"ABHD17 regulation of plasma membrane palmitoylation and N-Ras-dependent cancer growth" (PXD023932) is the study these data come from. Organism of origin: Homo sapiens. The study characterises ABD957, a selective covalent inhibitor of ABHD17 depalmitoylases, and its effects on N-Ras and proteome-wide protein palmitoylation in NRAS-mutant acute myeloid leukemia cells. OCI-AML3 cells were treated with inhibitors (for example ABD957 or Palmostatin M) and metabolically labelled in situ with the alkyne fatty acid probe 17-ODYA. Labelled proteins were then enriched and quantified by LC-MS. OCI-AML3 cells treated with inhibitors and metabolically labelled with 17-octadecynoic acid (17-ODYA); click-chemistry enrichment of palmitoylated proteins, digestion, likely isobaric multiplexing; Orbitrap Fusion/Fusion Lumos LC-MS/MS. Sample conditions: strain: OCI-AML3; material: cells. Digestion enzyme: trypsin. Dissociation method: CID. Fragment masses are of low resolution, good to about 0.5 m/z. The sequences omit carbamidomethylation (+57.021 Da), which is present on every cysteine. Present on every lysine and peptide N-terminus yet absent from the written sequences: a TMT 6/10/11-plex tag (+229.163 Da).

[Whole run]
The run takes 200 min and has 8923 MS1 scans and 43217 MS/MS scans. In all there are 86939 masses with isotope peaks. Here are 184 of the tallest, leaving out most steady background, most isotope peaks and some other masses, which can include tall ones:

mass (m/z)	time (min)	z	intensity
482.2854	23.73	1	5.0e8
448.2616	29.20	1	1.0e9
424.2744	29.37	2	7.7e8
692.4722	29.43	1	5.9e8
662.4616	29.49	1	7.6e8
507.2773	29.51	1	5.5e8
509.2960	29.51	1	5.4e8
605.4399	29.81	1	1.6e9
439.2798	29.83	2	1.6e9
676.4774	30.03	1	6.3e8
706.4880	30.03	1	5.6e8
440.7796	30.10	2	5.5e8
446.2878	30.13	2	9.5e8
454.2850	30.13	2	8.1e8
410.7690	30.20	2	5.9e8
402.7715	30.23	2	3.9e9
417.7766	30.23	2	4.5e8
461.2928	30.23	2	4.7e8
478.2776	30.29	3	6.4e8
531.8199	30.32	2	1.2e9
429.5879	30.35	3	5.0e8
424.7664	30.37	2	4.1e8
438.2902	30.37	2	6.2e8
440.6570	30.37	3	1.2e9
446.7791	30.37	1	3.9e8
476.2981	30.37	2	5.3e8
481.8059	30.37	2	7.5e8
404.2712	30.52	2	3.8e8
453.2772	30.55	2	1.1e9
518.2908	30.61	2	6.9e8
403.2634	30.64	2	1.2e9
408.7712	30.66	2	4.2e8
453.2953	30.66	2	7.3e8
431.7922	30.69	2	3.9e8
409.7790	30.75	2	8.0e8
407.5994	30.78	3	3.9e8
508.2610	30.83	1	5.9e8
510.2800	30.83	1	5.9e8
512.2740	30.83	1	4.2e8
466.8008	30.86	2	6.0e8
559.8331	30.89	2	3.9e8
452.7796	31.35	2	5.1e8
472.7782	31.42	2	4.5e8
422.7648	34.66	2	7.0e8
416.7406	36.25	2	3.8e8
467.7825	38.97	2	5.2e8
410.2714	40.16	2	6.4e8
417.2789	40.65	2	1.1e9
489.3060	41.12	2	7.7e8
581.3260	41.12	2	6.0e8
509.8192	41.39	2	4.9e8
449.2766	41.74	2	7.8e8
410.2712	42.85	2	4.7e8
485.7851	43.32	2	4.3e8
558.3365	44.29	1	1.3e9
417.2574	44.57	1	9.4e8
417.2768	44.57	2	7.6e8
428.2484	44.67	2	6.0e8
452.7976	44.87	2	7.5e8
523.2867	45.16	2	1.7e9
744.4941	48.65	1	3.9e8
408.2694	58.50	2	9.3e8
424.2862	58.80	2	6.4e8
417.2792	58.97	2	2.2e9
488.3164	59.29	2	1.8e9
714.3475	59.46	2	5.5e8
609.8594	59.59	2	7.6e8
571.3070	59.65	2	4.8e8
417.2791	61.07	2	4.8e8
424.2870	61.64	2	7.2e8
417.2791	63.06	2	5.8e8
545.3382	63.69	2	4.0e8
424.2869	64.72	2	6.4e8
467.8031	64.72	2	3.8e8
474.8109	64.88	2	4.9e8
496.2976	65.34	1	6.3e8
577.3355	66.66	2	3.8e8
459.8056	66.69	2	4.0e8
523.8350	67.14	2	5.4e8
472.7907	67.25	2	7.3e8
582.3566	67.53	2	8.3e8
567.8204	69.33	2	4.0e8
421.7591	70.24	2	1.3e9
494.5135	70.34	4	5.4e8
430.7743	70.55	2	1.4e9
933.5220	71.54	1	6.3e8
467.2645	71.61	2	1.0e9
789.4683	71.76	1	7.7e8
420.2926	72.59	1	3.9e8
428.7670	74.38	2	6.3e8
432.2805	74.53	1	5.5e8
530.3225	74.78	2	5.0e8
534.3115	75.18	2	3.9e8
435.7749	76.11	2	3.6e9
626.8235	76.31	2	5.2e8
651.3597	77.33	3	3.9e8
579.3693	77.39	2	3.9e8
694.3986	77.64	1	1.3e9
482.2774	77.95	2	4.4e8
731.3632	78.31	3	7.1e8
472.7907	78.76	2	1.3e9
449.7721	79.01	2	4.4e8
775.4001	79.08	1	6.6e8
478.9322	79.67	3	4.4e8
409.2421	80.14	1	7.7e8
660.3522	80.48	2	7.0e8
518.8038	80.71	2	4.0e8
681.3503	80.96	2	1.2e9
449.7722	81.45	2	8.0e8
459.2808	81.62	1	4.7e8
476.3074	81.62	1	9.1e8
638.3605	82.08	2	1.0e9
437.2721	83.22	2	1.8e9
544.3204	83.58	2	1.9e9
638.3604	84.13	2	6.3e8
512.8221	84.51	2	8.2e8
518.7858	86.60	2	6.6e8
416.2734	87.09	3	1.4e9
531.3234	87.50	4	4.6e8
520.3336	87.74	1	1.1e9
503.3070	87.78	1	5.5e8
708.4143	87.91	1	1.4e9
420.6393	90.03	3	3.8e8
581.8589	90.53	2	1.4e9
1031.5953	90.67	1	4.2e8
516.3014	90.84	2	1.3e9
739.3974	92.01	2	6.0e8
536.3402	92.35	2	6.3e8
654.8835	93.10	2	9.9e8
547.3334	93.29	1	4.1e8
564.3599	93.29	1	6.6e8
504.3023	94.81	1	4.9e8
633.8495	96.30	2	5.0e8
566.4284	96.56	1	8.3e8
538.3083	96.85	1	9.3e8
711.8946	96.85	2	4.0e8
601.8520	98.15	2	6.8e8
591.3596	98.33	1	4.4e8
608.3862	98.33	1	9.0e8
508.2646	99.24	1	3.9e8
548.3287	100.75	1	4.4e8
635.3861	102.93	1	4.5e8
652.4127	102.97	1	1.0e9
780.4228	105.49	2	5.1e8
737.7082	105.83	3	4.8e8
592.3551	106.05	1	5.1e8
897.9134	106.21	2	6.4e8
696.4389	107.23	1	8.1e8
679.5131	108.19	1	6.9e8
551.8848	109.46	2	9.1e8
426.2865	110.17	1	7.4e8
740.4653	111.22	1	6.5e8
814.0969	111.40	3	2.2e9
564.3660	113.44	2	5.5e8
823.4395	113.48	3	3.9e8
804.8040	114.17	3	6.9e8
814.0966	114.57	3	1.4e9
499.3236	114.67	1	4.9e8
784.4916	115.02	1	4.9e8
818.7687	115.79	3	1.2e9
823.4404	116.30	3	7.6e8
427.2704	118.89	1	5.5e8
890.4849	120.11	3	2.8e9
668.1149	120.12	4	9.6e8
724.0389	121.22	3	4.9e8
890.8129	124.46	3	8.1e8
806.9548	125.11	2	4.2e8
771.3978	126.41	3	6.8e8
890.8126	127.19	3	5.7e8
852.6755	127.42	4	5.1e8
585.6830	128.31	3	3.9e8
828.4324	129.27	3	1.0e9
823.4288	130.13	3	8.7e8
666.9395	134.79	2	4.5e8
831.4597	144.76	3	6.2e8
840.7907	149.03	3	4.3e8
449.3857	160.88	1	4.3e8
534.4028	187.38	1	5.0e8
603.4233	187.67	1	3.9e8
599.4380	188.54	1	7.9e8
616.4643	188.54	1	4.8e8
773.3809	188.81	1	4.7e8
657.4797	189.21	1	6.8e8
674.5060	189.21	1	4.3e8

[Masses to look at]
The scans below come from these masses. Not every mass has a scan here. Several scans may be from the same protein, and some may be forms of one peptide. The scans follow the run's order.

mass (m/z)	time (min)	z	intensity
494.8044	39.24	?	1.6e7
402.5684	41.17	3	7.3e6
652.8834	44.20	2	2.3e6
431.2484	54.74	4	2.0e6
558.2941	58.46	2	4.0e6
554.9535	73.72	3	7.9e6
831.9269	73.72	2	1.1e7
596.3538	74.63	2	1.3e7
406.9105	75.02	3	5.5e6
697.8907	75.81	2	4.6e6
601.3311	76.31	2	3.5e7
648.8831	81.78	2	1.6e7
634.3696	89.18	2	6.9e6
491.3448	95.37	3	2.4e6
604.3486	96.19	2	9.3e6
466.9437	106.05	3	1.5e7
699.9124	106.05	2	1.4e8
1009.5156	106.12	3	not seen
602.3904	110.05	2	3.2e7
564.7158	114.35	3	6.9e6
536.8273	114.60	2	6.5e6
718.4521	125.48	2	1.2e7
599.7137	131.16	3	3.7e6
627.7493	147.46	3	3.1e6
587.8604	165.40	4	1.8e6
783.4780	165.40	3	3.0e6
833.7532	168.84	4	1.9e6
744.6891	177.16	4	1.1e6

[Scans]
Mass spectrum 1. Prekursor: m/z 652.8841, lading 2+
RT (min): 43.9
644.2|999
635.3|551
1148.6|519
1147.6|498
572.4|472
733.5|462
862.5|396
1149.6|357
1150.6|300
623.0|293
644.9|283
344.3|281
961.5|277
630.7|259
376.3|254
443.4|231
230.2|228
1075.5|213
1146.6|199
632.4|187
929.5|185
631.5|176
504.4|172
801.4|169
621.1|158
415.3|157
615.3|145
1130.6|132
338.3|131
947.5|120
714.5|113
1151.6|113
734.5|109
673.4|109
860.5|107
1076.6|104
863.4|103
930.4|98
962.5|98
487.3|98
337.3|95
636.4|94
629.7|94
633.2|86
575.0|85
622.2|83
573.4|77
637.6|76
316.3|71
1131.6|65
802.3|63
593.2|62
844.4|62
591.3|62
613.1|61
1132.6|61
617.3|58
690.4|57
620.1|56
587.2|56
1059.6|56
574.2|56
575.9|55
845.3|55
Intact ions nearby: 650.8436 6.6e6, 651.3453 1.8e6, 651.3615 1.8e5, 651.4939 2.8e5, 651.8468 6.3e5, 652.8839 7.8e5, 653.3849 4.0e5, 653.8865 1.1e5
Sequence: NVETQQK
Confidence: high
From: CCAAT/enhancer-binding protein alpha (CEBPA, P49715)
Matched peaks: {"376.3": "y1", "504.4": "y2", "632.4": "y3", "733.5": "y4", "862.5": "y5", "961.5": "y6", "344.3": "b1", "443.4": "b2", "572.4": "b3", "673.4": "b4", "801.4": "b5", "929.5": "b6", "487.3": "y2-NH3", "615.3": "y3-NH3", "844.4": "y5-H2O", "316.3": "a1", "415.3": "a2", "644.2": "parent-H2O^2", "573.4": "b3+i", "633.2": "y3+i", "734.5": "y4+i", "802.3": "b5+i", "863.4": "y5+i", "930.4": "b6+i", "962.5": "y6+i"}

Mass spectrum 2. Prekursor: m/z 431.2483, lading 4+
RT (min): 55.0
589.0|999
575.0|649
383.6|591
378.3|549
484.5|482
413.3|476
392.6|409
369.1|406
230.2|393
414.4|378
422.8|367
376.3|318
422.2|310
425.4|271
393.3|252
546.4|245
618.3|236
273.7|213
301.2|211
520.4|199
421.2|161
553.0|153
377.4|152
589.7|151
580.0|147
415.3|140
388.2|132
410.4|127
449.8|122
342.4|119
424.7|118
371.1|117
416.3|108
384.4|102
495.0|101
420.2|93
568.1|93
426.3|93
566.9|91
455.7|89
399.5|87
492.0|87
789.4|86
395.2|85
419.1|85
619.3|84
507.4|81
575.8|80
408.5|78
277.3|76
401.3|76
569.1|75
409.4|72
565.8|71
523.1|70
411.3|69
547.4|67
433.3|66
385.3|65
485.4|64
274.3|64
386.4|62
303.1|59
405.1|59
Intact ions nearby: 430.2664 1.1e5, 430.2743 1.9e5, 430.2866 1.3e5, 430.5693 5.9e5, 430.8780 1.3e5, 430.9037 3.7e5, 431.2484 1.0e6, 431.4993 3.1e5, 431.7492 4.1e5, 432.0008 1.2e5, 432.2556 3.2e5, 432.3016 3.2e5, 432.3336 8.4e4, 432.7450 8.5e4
Sequence: SATEHVQGHLGK
Confidence: high
From: Beta-adrenergic receptor kinase 1 (GRK2, P25098)
Matched peaks: {"376.3": "y1", "433.3": "y2", "546.4": "y3", "342.4": "y4^2", "484.5": "y7^2", "553.0": "y8^2", "369.1": "y8^3", "388.2": "b2", "618.3": "b4", "378.3": "b5^2", "492.0": "b7^2", "520.4": "b8^2", "589.0": "b9^2", "580.0": "b9-H2O^2", "547.4": "y3+i", "619.3": "b4+i"}

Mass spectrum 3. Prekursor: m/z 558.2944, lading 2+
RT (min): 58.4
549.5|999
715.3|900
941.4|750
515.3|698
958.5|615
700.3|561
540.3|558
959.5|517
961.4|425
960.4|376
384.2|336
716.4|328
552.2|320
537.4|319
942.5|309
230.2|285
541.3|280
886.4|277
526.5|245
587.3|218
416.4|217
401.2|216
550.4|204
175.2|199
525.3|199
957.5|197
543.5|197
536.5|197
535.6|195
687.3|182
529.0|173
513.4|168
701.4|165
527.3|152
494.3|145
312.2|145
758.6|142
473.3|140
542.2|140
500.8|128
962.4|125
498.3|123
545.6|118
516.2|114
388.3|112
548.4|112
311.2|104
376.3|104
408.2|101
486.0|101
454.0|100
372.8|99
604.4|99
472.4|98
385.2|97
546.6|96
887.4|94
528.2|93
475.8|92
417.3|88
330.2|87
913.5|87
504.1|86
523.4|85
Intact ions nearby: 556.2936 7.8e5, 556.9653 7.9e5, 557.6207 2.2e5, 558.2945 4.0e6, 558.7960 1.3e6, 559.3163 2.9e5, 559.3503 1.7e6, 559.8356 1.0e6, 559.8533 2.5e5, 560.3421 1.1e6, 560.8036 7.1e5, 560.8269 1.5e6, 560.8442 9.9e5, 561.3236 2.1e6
Sequence: WGNQPER
Confidence: fairly high
From: NADH-ubiquinone oxidoreductase chain 4 (MT-ND4, P03905)
Matched peaks: {"175.2": "y1", "401.2": "y3", "700.3": "y6", "416.4": "b1", "473.3": "b2", "587.3": "b3", "715.3": "b4", "941.4": "b6", "384.2": "y3-NH3", "388.3": "a1", "913.5": "a6", "549.5": "parent-H2O^2", "385.2": "y3-NH3+i", "701.4": "y6+i", "716.4": "b4+i", "942.5": "b6+i"}

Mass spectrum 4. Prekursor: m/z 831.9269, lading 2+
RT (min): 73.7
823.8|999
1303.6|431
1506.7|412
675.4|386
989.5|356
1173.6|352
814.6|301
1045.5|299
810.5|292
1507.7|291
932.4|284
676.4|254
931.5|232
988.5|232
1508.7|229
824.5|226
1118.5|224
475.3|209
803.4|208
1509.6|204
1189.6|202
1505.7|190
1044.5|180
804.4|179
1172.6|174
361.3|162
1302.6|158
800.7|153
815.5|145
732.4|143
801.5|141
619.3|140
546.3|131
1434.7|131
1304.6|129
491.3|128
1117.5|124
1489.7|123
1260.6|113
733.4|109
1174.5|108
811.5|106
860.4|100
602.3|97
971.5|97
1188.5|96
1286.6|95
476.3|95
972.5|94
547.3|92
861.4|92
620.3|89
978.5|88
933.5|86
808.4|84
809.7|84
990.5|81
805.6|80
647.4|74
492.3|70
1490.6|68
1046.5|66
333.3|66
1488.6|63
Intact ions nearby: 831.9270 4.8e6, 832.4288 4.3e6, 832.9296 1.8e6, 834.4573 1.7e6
Sequence: MNAEQQLQSTQR
Confidence: high
From: TRAF3-interacting JNK-activating modulator (TRAF3IP3, Q9Y228)
Matched peaks: {"491.3": "y4", "619.3": "y5", "732.4": "y6", "860.4": "y7", "988.5": "y8", "1117.5": "y9", "1188.5": "y10", "1302.6": "y11", "361.3": "b1", "475.3": "b2", "546.3": "b3", "675.4": "b4", "803.4": "b5", "931.5": "b6", "1044.5": "b7", "1172.6": "b8", "1488.6": "b11", "602.3": "y5-NH3", "971.5": "y8-NH3", "333.3": "a1", "647.4": "a4", "823.8": "parent-NH3^2"}

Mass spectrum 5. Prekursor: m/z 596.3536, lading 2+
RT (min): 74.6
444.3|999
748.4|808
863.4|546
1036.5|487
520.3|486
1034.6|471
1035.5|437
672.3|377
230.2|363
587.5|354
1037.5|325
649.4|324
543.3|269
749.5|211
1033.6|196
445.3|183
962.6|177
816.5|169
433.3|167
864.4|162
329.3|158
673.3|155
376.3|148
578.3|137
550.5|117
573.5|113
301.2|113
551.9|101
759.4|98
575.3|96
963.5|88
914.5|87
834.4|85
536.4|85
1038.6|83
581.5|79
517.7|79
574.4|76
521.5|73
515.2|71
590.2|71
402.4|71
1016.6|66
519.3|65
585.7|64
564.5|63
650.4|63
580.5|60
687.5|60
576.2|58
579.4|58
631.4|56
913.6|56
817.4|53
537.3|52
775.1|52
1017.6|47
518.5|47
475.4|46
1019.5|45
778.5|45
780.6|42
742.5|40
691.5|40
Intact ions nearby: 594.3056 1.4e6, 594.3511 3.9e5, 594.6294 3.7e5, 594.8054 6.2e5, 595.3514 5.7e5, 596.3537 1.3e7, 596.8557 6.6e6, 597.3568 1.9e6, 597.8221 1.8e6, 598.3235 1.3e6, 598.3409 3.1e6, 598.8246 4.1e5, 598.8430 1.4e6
Sequence: VDVESGK
Confidence: high
From: Phosphatidylinositol 3,4,5-trisphosphate 5-phosphatase 1 (INPP5D, Q92835)
Matched peaks: {"376.3": "y1", "433.3": "y2", "520.3": "y3", "649.4": "y4", "748.4": "y5", "863.4": "y6", "329.3": "b1", "444.3": "b2", "543.3": "b3", "672.3": "b4", "759.4": "b5", "816.5": "b6", "631.4": "y4-H2O", "301.2": "a1", "587.5": "parent-H2O^2", "445.3": "b2+i", "521.5": "y3+i", "650.4": "y4+i", "673.3": "b4+i", "749.5": "y5+i", "817.4": "b6+i", "864.4": "y6+i"}

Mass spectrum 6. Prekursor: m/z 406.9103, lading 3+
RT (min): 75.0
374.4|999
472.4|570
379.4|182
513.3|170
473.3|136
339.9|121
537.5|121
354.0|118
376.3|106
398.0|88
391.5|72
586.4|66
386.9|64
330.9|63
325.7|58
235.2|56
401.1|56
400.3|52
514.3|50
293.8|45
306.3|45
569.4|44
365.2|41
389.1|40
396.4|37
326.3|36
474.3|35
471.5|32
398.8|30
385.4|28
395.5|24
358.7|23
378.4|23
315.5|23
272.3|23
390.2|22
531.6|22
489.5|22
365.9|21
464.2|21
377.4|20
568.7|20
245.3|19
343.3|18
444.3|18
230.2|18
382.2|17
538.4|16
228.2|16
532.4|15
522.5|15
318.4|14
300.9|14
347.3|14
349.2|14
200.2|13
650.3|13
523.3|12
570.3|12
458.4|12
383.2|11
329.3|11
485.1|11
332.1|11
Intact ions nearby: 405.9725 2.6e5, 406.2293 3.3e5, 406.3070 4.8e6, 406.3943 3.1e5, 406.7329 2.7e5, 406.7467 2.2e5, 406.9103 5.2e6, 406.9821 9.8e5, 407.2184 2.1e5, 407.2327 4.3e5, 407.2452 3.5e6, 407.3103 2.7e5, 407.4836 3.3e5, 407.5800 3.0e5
Sequence: LEPHLQPR
Confidence: high
From: Interleukin-17 receptor A (IL17RA, Q96F46)
Matched peaks: {"272.3": "y2", "400.3": "y3", "513.3": "y4", "374.4": "y6^2", "472.4": "b2", "569.4": "b3", "354.0": "b4^2", "473.3": "b2+i", "514.3": "y4+i", "570.3": "b3+i"}

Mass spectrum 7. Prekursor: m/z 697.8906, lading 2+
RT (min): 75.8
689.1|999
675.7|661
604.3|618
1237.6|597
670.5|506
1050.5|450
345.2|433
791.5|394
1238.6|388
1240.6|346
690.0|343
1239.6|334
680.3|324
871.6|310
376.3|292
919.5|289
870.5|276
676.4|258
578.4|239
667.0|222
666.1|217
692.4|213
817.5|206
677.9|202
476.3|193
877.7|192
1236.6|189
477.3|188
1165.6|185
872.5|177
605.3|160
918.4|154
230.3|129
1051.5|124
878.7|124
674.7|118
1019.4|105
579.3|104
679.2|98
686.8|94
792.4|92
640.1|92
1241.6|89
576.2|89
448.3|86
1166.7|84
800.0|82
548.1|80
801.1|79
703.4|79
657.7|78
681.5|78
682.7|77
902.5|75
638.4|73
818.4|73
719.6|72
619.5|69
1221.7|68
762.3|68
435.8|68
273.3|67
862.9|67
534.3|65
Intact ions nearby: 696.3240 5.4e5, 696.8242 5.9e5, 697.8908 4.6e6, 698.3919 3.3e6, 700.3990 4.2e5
Sequence: DMQVNTTK
Confidence: high
From: Lysosomal dipeptide transporter MFSD1 (MFSD1, Q9H3U5)
Matched peaks: {"376.3": "y1", "477.3": "y2", "578.4": "y3", "692.4": "y4", "791.5": "y5", "919.5": "y6", "1050.5": "y7", "345.2": "b1", "476.3": "b2", "604.3": "b3", "703.4": "b4", "817.5": "b5", "918.4": "b6", "1019.4": "b7", "902.5": "y6-NH3", "448.3": "a2", "576.2": "a3", "689.1": "parent-H2O^2", "579.3": "y3+i", "605.3": "b3+i", "792.4": "y5+i", "818.4": "b5+i", "1051.5": "y7+i"}

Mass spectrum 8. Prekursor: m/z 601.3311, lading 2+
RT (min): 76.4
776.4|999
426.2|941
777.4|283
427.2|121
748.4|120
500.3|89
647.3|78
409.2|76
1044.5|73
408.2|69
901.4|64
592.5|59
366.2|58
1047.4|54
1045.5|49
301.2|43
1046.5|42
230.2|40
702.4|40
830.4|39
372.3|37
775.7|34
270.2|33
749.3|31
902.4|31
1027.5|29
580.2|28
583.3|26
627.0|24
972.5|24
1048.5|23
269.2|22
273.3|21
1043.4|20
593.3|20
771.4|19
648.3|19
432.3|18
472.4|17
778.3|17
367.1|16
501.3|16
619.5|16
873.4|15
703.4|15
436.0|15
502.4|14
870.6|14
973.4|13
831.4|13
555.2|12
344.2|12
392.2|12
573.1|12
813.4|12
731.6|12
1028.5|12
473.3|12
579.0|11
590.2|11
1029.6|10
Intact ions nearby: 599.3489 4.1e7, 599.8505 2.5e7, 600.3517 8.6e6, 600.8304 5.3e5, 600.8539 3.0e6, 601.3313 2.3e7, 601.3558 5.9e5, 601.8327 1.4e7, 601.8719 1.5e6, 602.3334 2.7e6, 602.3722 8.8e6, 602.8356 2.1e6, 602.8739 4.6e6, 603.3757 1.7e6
Sequence: AAQFEPPGR
Confidence: high
From: Low affinity immunoglobulin gamma Fc region receptor II-a (FCGR2A, P12318) (or a close relative)
Matched peaks: {"426.2": "y4", "702.4": "y6", "830.4": "y7", "901.4": "y8", "301.2": "b1", "372.3": "b2", "500.3": "b3", "647.3": "b4", "776.4": "b5", "1027.5": "b8", "408.2": "y4-H2O", "409.2": "y4-NH3", "273.3": "a1", "748.4": "a5", "592.5": "parent-H2O^2", "427.2": "y4+i", "501.3": "b3+i", "648.3": "b4+i", "703.4": "y6+i", "777.4": "b5+i", "831.4": "y7+i", "902.4": "y8+i", "1028.5": "b8+i"}

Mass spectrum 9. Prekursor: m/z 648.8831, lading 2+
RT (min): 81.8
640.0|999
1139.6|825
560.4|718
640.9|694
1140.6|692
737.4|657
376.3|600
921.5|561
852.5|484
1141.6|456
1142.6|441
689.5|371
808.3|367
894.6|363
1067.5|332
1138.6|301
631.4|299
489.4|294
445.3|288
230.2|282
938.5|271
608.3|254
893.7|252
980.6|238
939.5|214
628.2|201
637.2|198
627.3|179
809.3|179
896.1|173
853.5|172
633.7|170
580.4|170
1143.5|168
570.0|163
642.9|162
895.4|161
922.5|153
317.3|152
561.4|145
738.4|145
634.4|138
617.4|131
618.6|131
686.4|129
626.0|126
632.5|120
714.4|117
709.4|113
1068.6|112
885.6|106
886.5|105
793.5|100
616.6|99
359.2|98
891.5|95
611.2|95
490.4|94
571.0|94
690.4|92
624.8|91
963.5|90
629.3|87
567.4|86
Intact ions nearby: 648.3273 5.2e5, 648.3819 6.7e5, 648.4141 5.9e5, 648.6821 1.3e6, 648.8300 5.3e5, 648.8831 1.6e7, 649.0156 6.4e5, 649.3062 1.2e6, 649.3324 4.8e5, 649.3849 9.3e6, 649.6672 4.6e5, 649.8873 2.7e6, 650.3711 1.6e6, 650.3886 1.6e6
Sequence: SQYEALK
Confidence: high
From: TRAF3-interacting JNK-activating modulator (TRAF3IP3, Q9Y228)
Matched peaks: {"376.3": "y1", "489.4": "y2", "560.4": "y3", "689.5": "y4", "852.5": "y5", "980.6": "y6", "317.3": "b1", "445.3": "b2", "608.3": "b3", "737.4": "b4", "808.3": "b5", "921.5": "b6", "359.2": "y1-NH3", "963.5": "y6-NH3", "580.4": "a3", "709.4": "a4", "640.0": "parent-H2O^2", "490.4": "y2+i", "561.4": "y3+i", "690.4": "y4+i", "738.4": "b4+i", "809.3": "b5+i", "853.5": "y5+i", "922.5": "b6+i"}

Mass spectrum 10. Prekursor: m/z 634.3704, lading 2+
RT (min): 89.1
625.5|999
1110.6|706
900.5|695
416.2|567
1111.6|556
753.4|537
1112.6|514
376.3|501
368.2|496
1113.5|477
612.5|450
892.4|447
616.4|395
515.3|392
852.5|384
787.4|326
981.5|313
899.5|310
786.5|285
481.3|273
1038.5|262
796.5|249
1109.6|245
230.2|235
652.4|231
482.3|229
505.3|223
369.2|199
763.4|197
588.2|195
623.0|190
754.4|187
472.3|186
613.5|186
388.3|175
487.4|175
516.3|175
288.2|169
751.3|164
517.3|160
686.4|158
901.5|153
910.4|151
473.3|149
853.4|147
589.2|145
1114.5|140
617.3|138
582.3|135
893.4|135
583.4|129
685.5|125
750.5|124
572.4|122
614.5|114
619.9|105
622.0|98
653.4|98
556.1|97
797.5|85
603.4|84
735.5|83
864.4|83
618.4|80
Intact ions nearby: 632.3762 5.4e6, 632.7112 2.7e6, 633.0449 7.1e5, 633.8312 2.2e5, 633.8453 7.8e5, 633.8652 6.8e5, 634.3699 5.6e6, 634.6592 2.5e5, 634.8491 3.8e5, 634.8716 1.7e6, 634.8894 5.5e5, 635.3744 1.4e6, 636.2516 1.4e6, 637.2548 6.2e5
Sequence: GEVTFEK
Confidence: high
From: Beta-adrenergic receptor kinase 1 (GRK2, P25098)
Matched peaks: {"376.3": "y1", "505.3": "y2", "652.4": "y3", "753.4": "y4", "852.5": "y5", "981.5": "y6", "416.2": "b2", "515.3": "b3", "616.4": "b4", "763.4": "b5", "892.4": "b6", "388.3": "a2", "864.4": "a6", "487.4": "a3 or y2-H2O", "735.5": "y4-H2O or a5", "625.5": "parent-H2O^2", "516.3": "b3+i", "617.3": "b4+i", "653.4": "y3+i", "754.4": "y4+i", "853.4": "y5+i", "893.4": "b6+i"}

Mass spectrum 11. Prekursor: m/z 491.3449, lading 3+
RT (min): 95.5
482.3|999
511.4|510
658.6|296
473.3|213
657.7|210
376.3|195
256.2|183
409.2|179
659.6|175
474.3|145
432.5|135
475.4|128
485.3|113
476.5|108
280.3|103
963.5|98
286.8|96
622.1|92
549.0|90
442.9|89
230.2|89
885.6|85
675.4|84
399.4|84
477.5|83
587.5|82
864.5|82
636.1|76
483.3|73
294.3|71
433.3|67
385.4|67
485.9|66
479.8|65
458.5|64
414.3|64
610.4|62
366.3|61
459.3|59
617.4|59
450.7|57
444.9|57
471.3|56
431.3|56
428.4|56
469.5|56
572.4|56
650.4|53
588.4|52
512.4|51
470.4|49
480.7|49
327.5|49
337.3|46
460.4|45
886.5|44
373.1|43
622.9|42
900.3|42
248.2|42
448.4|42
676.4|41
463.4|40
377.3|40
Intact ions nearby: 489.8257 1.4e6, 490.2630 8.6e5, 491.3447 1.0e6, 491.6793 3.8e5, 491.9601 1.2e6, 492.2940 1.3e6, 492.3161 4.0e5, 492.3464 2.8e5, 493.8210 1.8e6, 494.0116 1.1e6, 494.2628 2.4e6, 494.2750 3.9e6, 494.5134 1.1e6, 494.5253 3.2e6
Sequence: KPISIVK
Confidence: low
Not ruled out: KPLSLVK (low); SPLKIVK (very low)
From: Centrosomal protein of 70 kDa (CEP70, Q8NHQ1) (or a close relative)
Matched peaks for the first candidate: {"376.3": "y1", "675.4": "y4", "885.6": "y6", "587.5": "b1", "399.4": "b3^2", "442.9": "b4^2", "549.0": "b6^2", "485.3": "parent-H2O^3", "377.3": "y1+i", "676.4": "y4+i", "886.5": "y6+i"}

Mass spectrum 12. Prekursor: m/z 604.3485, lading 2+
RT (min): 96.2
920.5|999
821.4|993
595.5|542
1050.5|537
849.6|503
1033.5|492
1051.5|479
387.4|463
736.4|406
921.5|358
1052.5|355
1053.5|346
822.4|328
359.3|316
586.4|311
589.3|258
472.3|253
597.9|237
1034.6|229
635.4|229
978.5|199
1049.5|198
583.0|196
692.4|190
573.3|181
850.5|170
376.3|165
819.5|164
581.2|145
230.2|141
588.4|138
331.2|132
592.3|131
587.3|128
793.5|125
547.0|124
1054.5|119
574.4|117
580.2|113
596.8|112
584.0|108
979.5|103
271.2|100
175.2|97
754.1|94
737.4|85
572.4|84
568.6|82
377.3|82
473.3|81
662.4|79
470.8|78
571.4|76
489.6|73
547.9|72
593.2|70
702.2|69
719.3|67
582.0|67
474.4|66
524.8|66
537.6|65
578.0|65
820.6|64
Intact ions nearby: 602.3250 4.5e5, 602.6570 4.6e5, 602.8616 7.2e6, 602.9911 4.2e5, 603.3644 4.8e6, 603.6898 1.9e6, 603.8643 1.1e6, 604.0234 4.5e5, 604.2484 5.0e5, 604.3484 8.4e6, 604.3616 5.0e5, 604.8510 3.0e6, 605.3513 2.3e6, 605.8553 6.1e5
Sequence: ELYGEVIR
Confidence: high
From: Phosphatidylinositol 3,4,5-trisphosphate 5-phosphatase 1 (INPP5D, Q92835)
Matched peaks: {"175.2": "y1", "387.4": "y3", "573.3": "y5", "736.4": "y6", "849.6": "y7", "359.3": "b1", "472.3": "b2", "635.4": "b3", "692.4": "b4", "821.4": "b5", "920.5": "b6", "1033.5": "b7", "271.2": "y2-NH3", "719.3": "y6-NH3", "331.2": "a1", "793.5": "a5", "595.5": "parent-H2O^2", "473.3": "b2+i", "737.4": "y6+i", "822.4": "b5+i", "850.5": "y7+i", "921.5": "b6+i", "1034.6": "b7+i"}

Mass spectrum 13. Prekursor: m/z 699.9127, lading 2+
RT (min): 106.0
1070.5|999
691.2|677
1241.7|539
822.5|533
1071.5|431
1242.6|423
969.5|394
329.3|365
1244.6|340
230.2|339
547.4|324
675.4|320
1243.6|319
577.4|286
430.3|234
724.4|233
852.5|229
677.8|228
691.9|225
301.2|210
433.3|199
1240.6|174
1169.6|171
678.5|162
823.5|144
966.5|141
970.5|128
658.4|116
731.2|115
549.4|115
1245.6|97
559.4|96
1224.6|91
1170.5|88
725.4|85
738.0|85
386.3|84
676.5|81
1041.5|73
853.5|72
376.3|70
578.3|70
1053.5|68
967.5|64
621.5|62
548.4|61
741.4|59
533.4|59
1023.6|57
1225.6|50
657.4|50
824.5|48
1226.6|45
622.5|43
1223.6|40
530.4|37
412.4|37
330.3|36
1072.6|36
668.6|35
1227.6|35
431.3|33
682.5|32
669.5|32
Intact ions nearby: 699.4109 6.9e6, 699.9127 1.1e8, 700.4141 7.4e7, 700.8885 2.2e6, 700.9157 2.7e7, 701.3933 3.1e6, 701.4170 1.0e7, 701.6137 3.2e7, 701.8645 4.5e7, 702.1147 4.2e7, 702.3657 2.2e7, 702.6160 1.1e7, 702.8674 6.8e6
Sequence: VTFFQNGK
Confidence: high
From: Low affinity immunoglobulin gamma Fc region receptor II-a (FCGR2A, P12318) (or a close relative)
Matched peaks: {"376.3": "y1", "433.3": "y2", "547.4": "y3", "675.4": "y4", "822.5": "y5", "969.5": "y6", "1070.5": "y7", "329.3": "b1", "430.3": "b2", "577.4": "b3", "724.4": "b4", "852.5": "b5", "966.5": "b6", "1023.6": "b7", "530.4": "y3-NH3", "657.4": "y4-H2O", "658.4": "y4-NH3", "1053.5": "y7-NH3", "412.4": "b2-H2O", "559.4": "b3-H2O", "301.2": "a1", "549.4": "a3", "691.2": "parent-H2O^2", "431.3": "b2+i", "548.4": "y3+i", "578.3": "b3+i", "676.5": "y4+i", "725.4": "b4+i", "823.5": "y5+i", "853.5": "b5+i", "967.5": "b6+i", "970.5": "y6+i", "1071.5": "y7+i"}

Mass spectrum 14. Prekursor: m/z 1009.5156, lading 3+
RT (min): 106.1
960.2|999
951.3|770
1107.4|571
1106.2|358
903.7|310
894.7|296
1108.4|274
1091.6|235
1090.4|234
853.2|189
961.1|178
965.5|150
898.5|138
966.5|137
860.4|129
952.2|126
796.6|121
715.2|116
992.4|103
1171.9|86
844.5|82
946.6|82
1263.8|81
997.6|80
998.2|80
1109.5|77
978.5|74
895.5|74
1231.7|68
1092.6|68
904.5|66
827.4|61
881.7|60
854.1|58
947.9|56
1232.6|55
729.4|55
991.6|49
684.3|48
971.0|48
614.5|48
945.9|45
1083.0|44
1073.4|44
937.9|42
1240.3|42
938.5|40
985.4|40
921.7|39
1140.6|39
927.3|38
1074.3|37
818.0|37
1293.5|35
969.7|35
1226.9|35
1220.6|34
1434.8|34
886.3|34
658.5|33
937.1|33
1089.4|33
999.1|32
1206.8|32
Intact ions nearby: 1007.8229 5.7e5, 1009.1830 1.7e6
Sequence: APTDDDKNIYLTLPPNDHVNSNN with an M+1 precursor
Confidence: high
From: Low affinity immunoglobulin gamma Fc region receptor II-a (FCGR2A, P12318) (or a close relative)
Matched peaks: {"684.3": "y6", "1107.4": "y10", "1220.6": "y11", "1434.8": "y13", "1091.6": "y17^2", "1206.8": "y19^2", "614.5": "b4", "729.4": "b5", "844.5": "b6", "715.2": "b9^2", "796.6": "b10^2", "853.2": "b11^2", "903.7": "b12^2", "960.2": "b13^2", "1171.9": "b17^2", "1240.3": "b18^2", "860.4": "b19^3", "898.5": "b20^3", "965.5": "b22^3", "992.4": "y9-H2O", "1090.4": "y10-NH3", "894.7": "b12-H2O^2", "951.3": "b13-H2O^2", "1108.4": "y10+i"}

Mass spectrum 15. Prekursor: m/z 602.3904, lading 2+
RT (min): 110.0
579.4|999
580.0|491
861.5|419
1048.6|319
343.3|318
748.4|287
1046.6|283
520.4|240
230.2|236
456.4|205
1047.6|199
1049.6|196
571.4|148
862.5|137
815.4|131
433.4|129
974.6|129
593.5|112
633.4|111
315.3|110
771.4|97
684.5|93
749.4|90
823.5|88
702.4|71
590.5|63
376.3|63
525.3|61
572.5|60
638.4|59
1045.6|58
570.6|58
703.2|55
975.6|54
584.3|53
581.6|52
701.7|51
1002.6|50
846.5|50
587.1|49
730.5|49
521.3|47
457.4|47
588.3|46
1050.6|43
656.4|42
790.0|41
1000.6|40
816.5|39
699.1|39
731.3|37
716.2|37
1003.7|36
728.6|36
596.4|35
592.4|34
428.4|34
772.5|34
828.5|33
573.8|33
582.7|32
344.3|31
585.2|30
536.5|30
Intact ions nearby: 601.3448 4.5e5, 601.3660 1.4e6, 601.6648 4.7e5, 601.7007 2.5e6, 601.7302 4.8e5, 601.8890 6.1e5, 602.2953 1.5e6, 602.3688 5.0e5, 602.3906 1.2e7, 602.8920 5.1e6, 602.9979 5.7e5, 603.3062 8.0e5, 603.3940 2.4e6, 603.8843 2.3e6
Sequence: LLS[Formyl]ISGK
Confidence: fairly high
From: Isoleucine--tRNA ligase, cytoplasmic (IARS1, P41252) (or a close relative)
Matched peaks: {"376.3": "y1", "433.4": "y2", "520.4": "y3", "633.4": "y4", "748.4": "y5", "861.5": "y6", "343.3": "b1", "456.4": "b2", "571.4": "b3", "684.5": "b4", "771.4": "b5", "828.5": "b6", "730.5": "y5-H2O", "315.3": "a1", "428.4": "a2", "656.4": "a4", "593.5": "parent-H2O^2", "457.4": "b2+i", "521.3": "y3+i", "572.5": "b3+i", "749.4": "y5+i", "772.5": "b5+i", "862.5": "y6+i"}

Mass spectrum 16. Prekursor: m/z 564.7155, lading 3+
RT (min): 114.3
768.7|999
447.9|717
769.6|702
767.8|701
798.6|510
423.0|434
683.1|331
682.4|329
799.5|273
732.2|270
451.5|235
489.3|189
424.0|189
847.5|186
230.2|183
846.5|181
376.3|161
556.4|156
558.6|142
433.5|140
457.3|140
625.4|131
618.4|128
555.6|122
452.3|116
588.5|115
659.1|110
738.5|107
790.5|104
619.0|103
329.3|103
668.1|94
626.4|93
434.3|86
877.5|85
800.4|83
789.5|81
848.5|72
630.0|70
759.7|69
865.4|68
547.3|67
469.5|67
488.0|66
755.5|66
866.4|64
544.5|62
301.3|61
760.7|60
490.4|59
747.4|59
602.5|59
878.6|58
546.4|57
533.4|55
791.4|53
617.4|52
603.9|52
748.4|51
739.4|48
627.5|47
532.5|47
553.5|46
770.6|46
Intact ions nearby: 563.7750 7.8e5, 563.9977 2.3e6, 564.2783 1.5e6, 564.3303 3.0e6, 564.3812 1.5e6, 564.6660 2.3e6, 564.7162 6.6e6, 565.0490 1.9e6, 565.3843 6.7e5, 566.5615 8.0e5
Sequence: VGAPALRPLVIK
Confidence: high
From: CCAAT/enhancer-binding protein alpha (CEBPA, P49715)
Matched peaks: {"376.3": "y1", "489.3": "y2", "588.5": "y3", "798.6": "y5", "618.4": "y9^2", "682.4": "y11^2", "329.3": "b1", "457.3": "b3", "625.4": "b5", "738.5": "b6", "447.9": "b7^2", "602.5": "b10^2", "659.1": "b11^2", "301.3": "a1", "490.4": "y2+i", "739.4": "b6+i", "799.5": "y5+i"}

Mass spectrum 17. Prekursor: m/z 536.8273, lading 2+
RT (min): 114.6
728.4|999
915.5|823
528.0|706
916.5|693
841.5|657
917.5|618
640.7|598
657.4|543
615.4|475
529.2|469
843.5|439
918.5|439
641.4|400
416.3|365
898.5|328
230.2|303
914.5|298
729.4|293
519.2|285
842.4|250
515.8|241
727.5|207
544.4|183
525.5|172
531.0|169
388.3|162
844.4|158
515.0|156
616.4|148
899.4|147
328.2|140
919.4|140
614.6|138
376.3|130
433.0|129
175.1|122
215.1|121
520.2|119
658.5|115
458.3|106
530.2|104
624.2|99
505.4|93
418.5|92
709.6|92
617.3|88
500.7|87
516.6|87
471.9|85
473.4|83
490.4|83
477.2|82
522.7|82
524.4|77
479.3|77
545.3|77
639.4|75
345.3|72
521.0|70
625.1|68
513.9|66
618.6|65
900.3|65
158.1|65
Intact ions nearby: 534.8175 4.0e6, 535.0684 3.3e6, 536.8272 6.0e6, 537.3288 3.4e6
Sequence: WQALLGR
Confidence: high
From: Interleukin-17 receptor A (IL17RA, Q96F46)
Matched peaks: {"175.1": "y1", "345.3": "y3", "458.3": "y4", "230.2": "y4^2", "657.4": "y6", "416.3": "b1", "544.4": "b2", "615.4": "b3", "728.4": "b4", "841.5": "b5", "898.5": "b6", "158.1": "y1-NH3", "215.1": "y2-NH3", "639.4": "y6-H2O", "388.3": "a1", "528.0": "parent-H2O^2", "545.3": "b2+i", "616.4": "b3+i", "658.5": "y6+i", "729.4": "b4+i", "842.4": "b5+i", "899.4": "b6+i"}

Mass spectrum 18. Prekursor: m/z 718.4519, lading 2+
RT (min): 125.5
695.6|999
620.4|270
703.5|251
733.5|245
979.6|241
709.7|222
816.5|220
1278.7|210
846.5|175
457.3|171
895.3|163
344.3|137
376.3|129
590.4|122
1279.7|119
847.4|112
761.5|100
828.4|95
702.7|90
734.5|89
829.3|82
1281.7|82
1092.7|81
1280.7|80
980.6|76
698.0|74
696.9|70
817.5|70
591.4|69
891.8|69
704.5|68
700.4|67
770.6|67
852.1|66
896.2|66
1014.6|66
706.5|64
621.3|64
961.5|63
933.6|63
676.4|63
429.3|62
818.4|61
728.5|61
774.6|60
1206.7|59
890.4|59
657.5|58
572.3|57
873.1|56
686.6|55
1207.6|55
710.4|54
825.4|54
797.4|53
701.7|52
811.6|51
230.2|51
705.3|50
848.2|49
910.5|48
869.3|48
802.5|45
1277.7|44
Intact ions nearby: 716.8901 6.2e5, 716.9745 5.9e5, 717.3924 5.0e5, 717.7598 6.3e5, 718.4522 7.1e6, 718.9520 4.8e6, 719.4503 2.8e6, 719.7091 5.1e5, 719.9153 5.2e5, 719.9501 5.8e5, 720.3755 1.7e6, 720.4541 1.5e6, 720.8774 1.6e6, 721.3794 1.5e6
Sequence: NLYIIS[Formyl]VK
Confidence: fairly high
From: Large ribosomal subunit protein uL14 (RPL23, P62829)
Matched peaks: {"376.3": "y1", "590.4": "y3", "703.5": "y4", "816.5": "y5", "979.6": "y6", "1092.7": "y7", "344.3": "b1", "457.3": "b2", "620.4": "b3", "733.5": "b4", "846.5": "b5", "961.5": "b6", "572.3": "y3-H2O", "828.4": "b5-H2O", "429.3": "a2", "933.6": "a6", "709.7": "parent-H2O^2", "621.3": "b3+i", "704.5": "y4+i", "734.5": "b4+i", "817.5": "y5+i", "847.4": "b5+i", "980.6": "y6+i"}

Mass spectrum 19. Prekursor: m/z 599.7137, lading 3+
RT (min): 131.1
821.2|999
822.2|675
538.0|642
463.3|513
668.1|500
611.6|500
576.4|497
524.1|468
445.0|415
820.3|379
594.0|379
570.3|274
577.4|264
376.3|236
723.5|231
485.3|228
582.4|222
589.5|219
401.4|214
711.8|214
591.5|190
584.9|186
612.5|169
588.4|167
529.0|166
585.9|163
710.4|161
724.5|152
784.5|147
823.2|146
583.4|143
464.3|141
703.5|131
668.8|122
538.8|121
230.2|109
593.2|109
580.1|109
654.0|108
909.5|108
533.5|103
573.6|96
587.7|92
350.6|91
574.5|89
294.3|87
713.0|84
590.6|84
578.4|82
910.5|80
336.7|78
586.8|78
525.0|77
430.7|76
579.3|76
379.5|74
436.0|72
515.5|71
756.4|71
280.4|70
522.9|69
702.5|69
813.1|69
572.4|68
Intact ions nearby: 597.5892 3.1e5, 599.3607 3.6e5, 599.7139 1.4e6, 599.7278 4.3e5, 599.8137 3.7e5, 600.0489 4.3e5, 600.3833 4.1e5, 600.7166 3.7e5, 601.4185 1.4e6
Sequence: KITSWFLSK
Confidence: high
From: Phosphatidylinositol 3,4,5-trisphosphate 5-phosphatase 1 (INPP5D, Q92835)
Matched peaks: {"376.3": "y1", "463.3": "y2", "576.4": "y3", "723.5": "y4", "909.5": "y5", "294.3": "b1^2", "401.4": "b3^2", "445.0": "b4^2", "538.0": "b5^2", "611.6": "b6^2", "668.1": "b7^2", "784.5": "b3-NH3", "436.0": "b4-H2O^2", "529.0": "b5-H2O^2", "702.5": "b8-H2O^2", "594.0": "parent-H2O^3", "464.3": "y2+i", "910.5": "y5+i"}

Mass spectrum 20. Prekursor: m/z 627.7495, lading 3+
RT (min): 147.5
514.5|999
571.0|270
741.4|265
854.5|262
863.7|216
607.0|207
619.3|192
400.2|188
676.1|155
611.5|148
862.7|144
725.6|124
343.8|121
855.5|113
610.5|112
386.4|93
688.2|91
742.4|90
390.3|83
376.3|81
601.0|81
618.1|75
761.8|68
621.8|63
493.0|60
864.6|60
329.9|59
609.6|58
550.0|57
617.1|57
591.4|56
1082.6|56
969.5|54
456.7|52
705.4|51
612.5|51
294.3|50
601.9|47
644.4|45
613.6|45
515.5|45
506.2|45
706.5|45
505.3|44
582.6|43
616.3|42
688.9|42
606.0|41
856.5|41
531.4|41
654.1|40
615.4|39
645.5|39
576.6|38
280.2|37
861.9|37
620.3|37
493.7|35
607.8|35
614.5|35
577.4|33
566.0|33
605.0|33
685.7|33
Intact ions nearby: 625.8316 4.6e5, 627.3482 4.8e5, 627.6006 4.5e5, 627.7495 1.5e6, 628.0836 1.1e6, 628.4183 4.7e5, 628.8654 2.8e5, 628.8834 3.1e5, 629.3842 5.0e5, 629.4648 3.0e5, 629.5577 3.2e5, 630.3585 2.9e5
Sequence: KVILDLPLVIGSR
Confidence: high
From: Thioredoxin-interacting protein (TXNIP, Q9H3M7)
Matched peaks: {"531.4": "y5", "644.4": "y6", "741.4": "y7", "854.5": "y8", "969.5": "y9", "1082.6": "y10", "343.8": "b2^2", "400.2": "b3^2", "514.5": "b5^2", "571.0": "b6^2", "619.3": "b7^2", "676.1": "b8^2", "725.6": "b9^2", "610.5": "b7-H2O^2", "742.4": "y7+i", "855.5": "y8+i"}

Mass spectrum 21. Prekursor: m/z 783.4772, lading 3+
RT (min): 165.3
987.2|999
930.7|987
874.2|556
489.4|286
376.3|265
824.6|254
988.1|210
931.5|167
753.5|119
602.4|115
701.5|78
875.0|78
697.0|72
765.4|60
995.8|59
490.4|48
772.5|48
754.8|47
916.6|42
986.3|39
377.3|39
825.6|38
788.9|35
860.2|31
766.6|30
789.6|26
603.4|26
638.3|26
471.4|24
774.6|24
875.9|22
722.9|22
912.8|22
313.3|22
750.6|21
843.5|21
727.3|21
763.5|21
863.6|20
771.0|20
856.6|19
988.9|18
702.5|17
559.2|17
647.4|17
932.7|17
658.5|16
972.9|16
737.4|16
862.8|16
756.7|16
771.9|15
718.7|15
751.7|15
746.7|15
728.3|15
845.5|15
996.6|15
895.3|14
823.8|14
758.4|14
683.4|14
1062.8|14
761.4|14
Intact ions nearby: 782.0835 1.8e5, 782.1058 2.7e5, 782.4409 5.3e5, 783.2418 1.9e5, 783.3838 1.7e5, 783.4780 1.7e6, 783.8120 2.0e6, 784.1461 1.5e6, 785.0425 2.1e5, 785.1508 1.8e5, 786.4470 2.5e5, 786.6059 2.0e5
Sequence: AHVEAPIAGSMVLAAVLLK
Confidence: high
From: NADH-ubiquinone oxidoreductase chain 4 (MT-ND4, P03905)
Matched peaks: {"376.3": "y1", "489.4": "y2", "602.4": "y3", "772.5": "y5", "843.5": "y6", "697.0": "b12^2", "753.5": "b13^2", "788.9": "b14^2", "824.6": "b15^2", "874.2": "b16^2", "930.7": "b17^2", "987.2": "b18^2", "471.4": "y2-H2O", "377.3": "y1+i", "490.4": "y2+i", "603.4": "y3+i"}

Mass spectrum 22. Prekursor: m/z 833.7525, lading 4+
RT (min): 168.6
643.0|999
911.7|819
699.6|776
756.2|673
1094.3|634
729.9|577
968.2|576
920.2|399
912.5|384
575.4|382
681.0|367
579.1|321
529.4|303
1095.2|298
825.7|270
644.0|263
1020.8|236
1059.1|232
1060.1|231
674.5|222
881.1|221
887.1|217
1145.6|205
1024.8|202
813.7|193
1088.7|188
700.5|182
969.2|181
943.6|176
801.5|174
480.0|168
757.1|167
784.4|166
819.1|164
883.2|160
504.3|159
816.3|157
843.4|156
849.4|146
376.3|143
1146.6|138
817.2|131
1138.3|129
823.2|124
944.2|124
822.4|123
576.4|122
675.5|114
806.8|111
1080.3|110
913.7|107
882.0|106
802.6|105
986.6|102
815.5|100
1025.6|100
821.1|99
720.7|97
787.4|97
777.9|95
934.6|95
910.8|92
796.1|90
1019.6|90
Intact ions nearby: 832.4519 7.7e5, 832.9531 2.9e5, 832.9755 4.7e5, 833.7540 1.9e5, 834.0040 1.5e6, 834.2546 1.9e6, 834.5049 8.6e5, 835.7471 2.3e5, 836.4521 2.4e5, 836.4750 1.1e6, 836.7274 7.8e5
Sequence: KLEEVVQILGDKFPCTLVAQK
Confidence: high
From: Inosine triphosphate pyrophosphatase (ITPA, Q9BY32)
Matched peaks: {"376.3": "y1", "504.3": "y2", "575.4": "y3", "674.5": "y4", "787.4": "y5", "1145.6": "y8", "825.7": "y10^2", "883.2": "y11^2", "911.7": "y12^2", "968.2": "y13^2", "1024.8": "y14^2", "1088.7": "y15^2", "1138.3": "y16^2", "480.0": "b4^2", "529.4": "b5^2", "579.1": "b6^2", "643.0": "b7^2", "699.6": "b8^2", "756.2": "b9^2", "1020.8": "b12^2", "681.0": "b12^3", "1094.3": "b13^2", "729.9": "b13^3", "920.2": "b18^3", "576.4": "y3+i", "675.5": "y4+i", "1146.6": "y8+i"}

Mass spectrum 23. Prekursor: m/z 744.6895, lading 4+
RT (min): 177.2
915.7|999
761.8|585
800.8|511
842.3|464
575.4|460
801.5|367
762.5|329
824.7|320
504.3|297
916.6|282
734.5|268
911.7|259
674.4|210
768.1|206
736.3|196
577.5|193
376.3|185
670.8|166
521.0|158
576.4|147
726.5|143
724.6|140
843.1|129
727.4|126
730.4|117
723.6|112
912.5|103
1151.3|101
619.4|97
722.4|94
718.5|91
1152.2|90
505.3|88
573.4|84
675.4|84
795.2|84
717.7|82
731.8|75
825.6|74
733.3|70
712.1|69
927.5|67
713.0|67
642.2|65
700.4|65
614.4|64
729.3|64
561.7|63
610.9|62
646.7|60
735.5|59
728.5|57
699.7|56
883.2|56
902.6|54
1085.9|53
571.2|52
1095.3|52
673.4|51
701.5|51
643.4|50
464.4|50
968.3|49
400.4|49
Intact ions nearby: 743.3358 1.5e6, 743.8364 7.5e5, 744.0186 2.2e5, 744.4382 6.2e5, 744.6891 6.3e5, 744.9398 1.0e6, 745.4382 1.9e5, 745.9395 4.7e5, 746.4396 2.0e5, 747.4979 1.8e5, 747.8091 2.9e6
Sequence: LEEVVQILGDKFPCTLVAQK with an M+1 precursor
Confidence: high
From: Inosine triphosphate pyrophosphatase (ITPA, Q9BY32)
Matched peaks: {"376.3": "y1", "504.3": "y2", "575.4": "y3", "674.4": "y4", "883.2": "y11^2", "911.7": "y12^2", "968.3": "y13^2", "700.4": "b4", "927.5": "b6", "521.0": "b7^2", "577.5": "b8^2", "842.3": "b11^2", "915.7": "b12^2", "1151.3": "b16^2", "573.4": "y8^2 or a3", "505.3": "y2+i", "576.4": "y3+i", "675.4": "y4+i"}

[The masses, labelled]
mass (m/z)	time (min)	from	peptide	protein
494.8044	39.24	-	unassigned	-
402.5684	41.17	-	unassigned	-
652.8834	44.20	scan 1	NVETQQK	CEBPA
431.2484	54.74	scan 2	SATEHVQGHLGK	GRK2
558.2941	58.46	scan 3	WGNQPER	MT-ND4
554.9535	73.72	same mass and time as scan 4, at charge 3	MNAEQQLQSTQR	TRAF3IP3
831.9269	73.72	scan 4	MNAEQQLQSTQR	TRAF3IP3
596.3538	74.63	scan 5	VDVESGK	INPP5D
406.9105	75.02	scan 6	LEPHLQPR	IL17RA
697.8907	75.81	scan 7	DMQVNTTK	MFSD1
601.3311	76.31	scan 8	AAQFEPPGR	FCGR2A (or a close relative)
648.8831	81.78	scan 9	SQYEALK	TRAF3IP3
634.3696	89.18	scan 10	GEVTFEK	GRK2
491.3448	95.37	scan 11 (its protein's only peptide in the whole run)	KPISIVK (I or L uncertain)	CEP70 (or a close relative) (rests on one peptide)
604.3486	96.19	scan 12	ELYGEVIR	INPP5D
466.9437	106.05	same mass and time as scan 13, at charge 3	VTFFQNGK	FCGR2A (or a close relative)
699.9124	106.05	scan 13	VTFFQNGK	FCGR2A (or a close relative)
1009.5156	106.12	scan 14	APTDDDKNIYLTLPPNDHVNSNN with an M+1 precursor	FCGR2A (or a close relative)
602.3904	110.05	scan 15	LLS[Formyl]ISGK	IARS1 (or a close relative)
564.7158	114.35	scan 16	VGAPALRPLVIK	CEBPA
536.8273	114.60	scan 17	WQALLGR	IL17RA
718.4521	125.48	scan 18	NLYIIS[Formyl]VK	RPL23
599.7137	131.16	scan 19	KITSWFLSK	INPP5D
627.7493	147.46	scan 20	KVILDLPLVIGSR	TXNIP
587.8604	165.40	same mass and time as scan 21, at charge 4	AHVEAPIAGSMVLAAVLLK	MT-ND4
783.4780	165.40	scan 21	AHVEAPIAGSMVLAAVLLK	MT-ND4
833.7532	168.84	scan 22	KLEEVVQILGDKFPCTLVAQK	ITPA
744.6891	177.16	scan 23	LEEVVQILGDKFPCTLVAQK with an M+1 precursor	ITPA

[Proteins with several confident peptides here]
- Scans 1 and 16: 2 peptides of CCAAT/enhancer-binding protein alpha (CEBPA, P49715). These scans cover residues 150-161 and 307-313 of its 358 residues.
- Scans 2 and 10: 2 peptides of Beta-adrenergic receptor kinase 1 (GRK2, P25098). These scans cover residues 51-57 and 127-138 of its 689 residues.
- Scans 3 and 21: 2 peptides of NADH-ubiquinone oxidoreductase chain 4 (MT-ND4, P03905). These scans cover residues 136-142 and 219-237 of its 459 residues.
- Scans 4 and 9: 2 peptides of TRAF3-interacting JNK-activating modulator (TRAF3IP3, Q9Y228). These scans cover residues 295-306 and 320-326 of its 551 residues.
- Scans 5, 12 and 19: 3 peptides of Phosphatidylinositol 3,4,5-trisphosphate 5-phosphatase 1 (INPP5D, Q92835). These scans cover residues 219-226, 318-324 and 421-429 of its 1189 residues.
- Scans 6 and 17: 2 peptides of Interleukin-17 receptor A (IL17RA, Q96F46). These scans cover residues 455-461 and 650-657 of its 866 residues.
- Scans 8, 13 and 14: 3 peptides of Low affinity immunoglobulin gamma Fc region receptor II-a (FCGR2A, P12318). These scans cover residues 154-161, 256-264 and 295-317 of its 317 residues. Each could also come from a close relative.
- Scans 22 and 23: 2 peptides of Inosine triphosphate pyrophosphatase (ITPA, Q9BY32). These scans cover residues 19-39 of its 194 residues.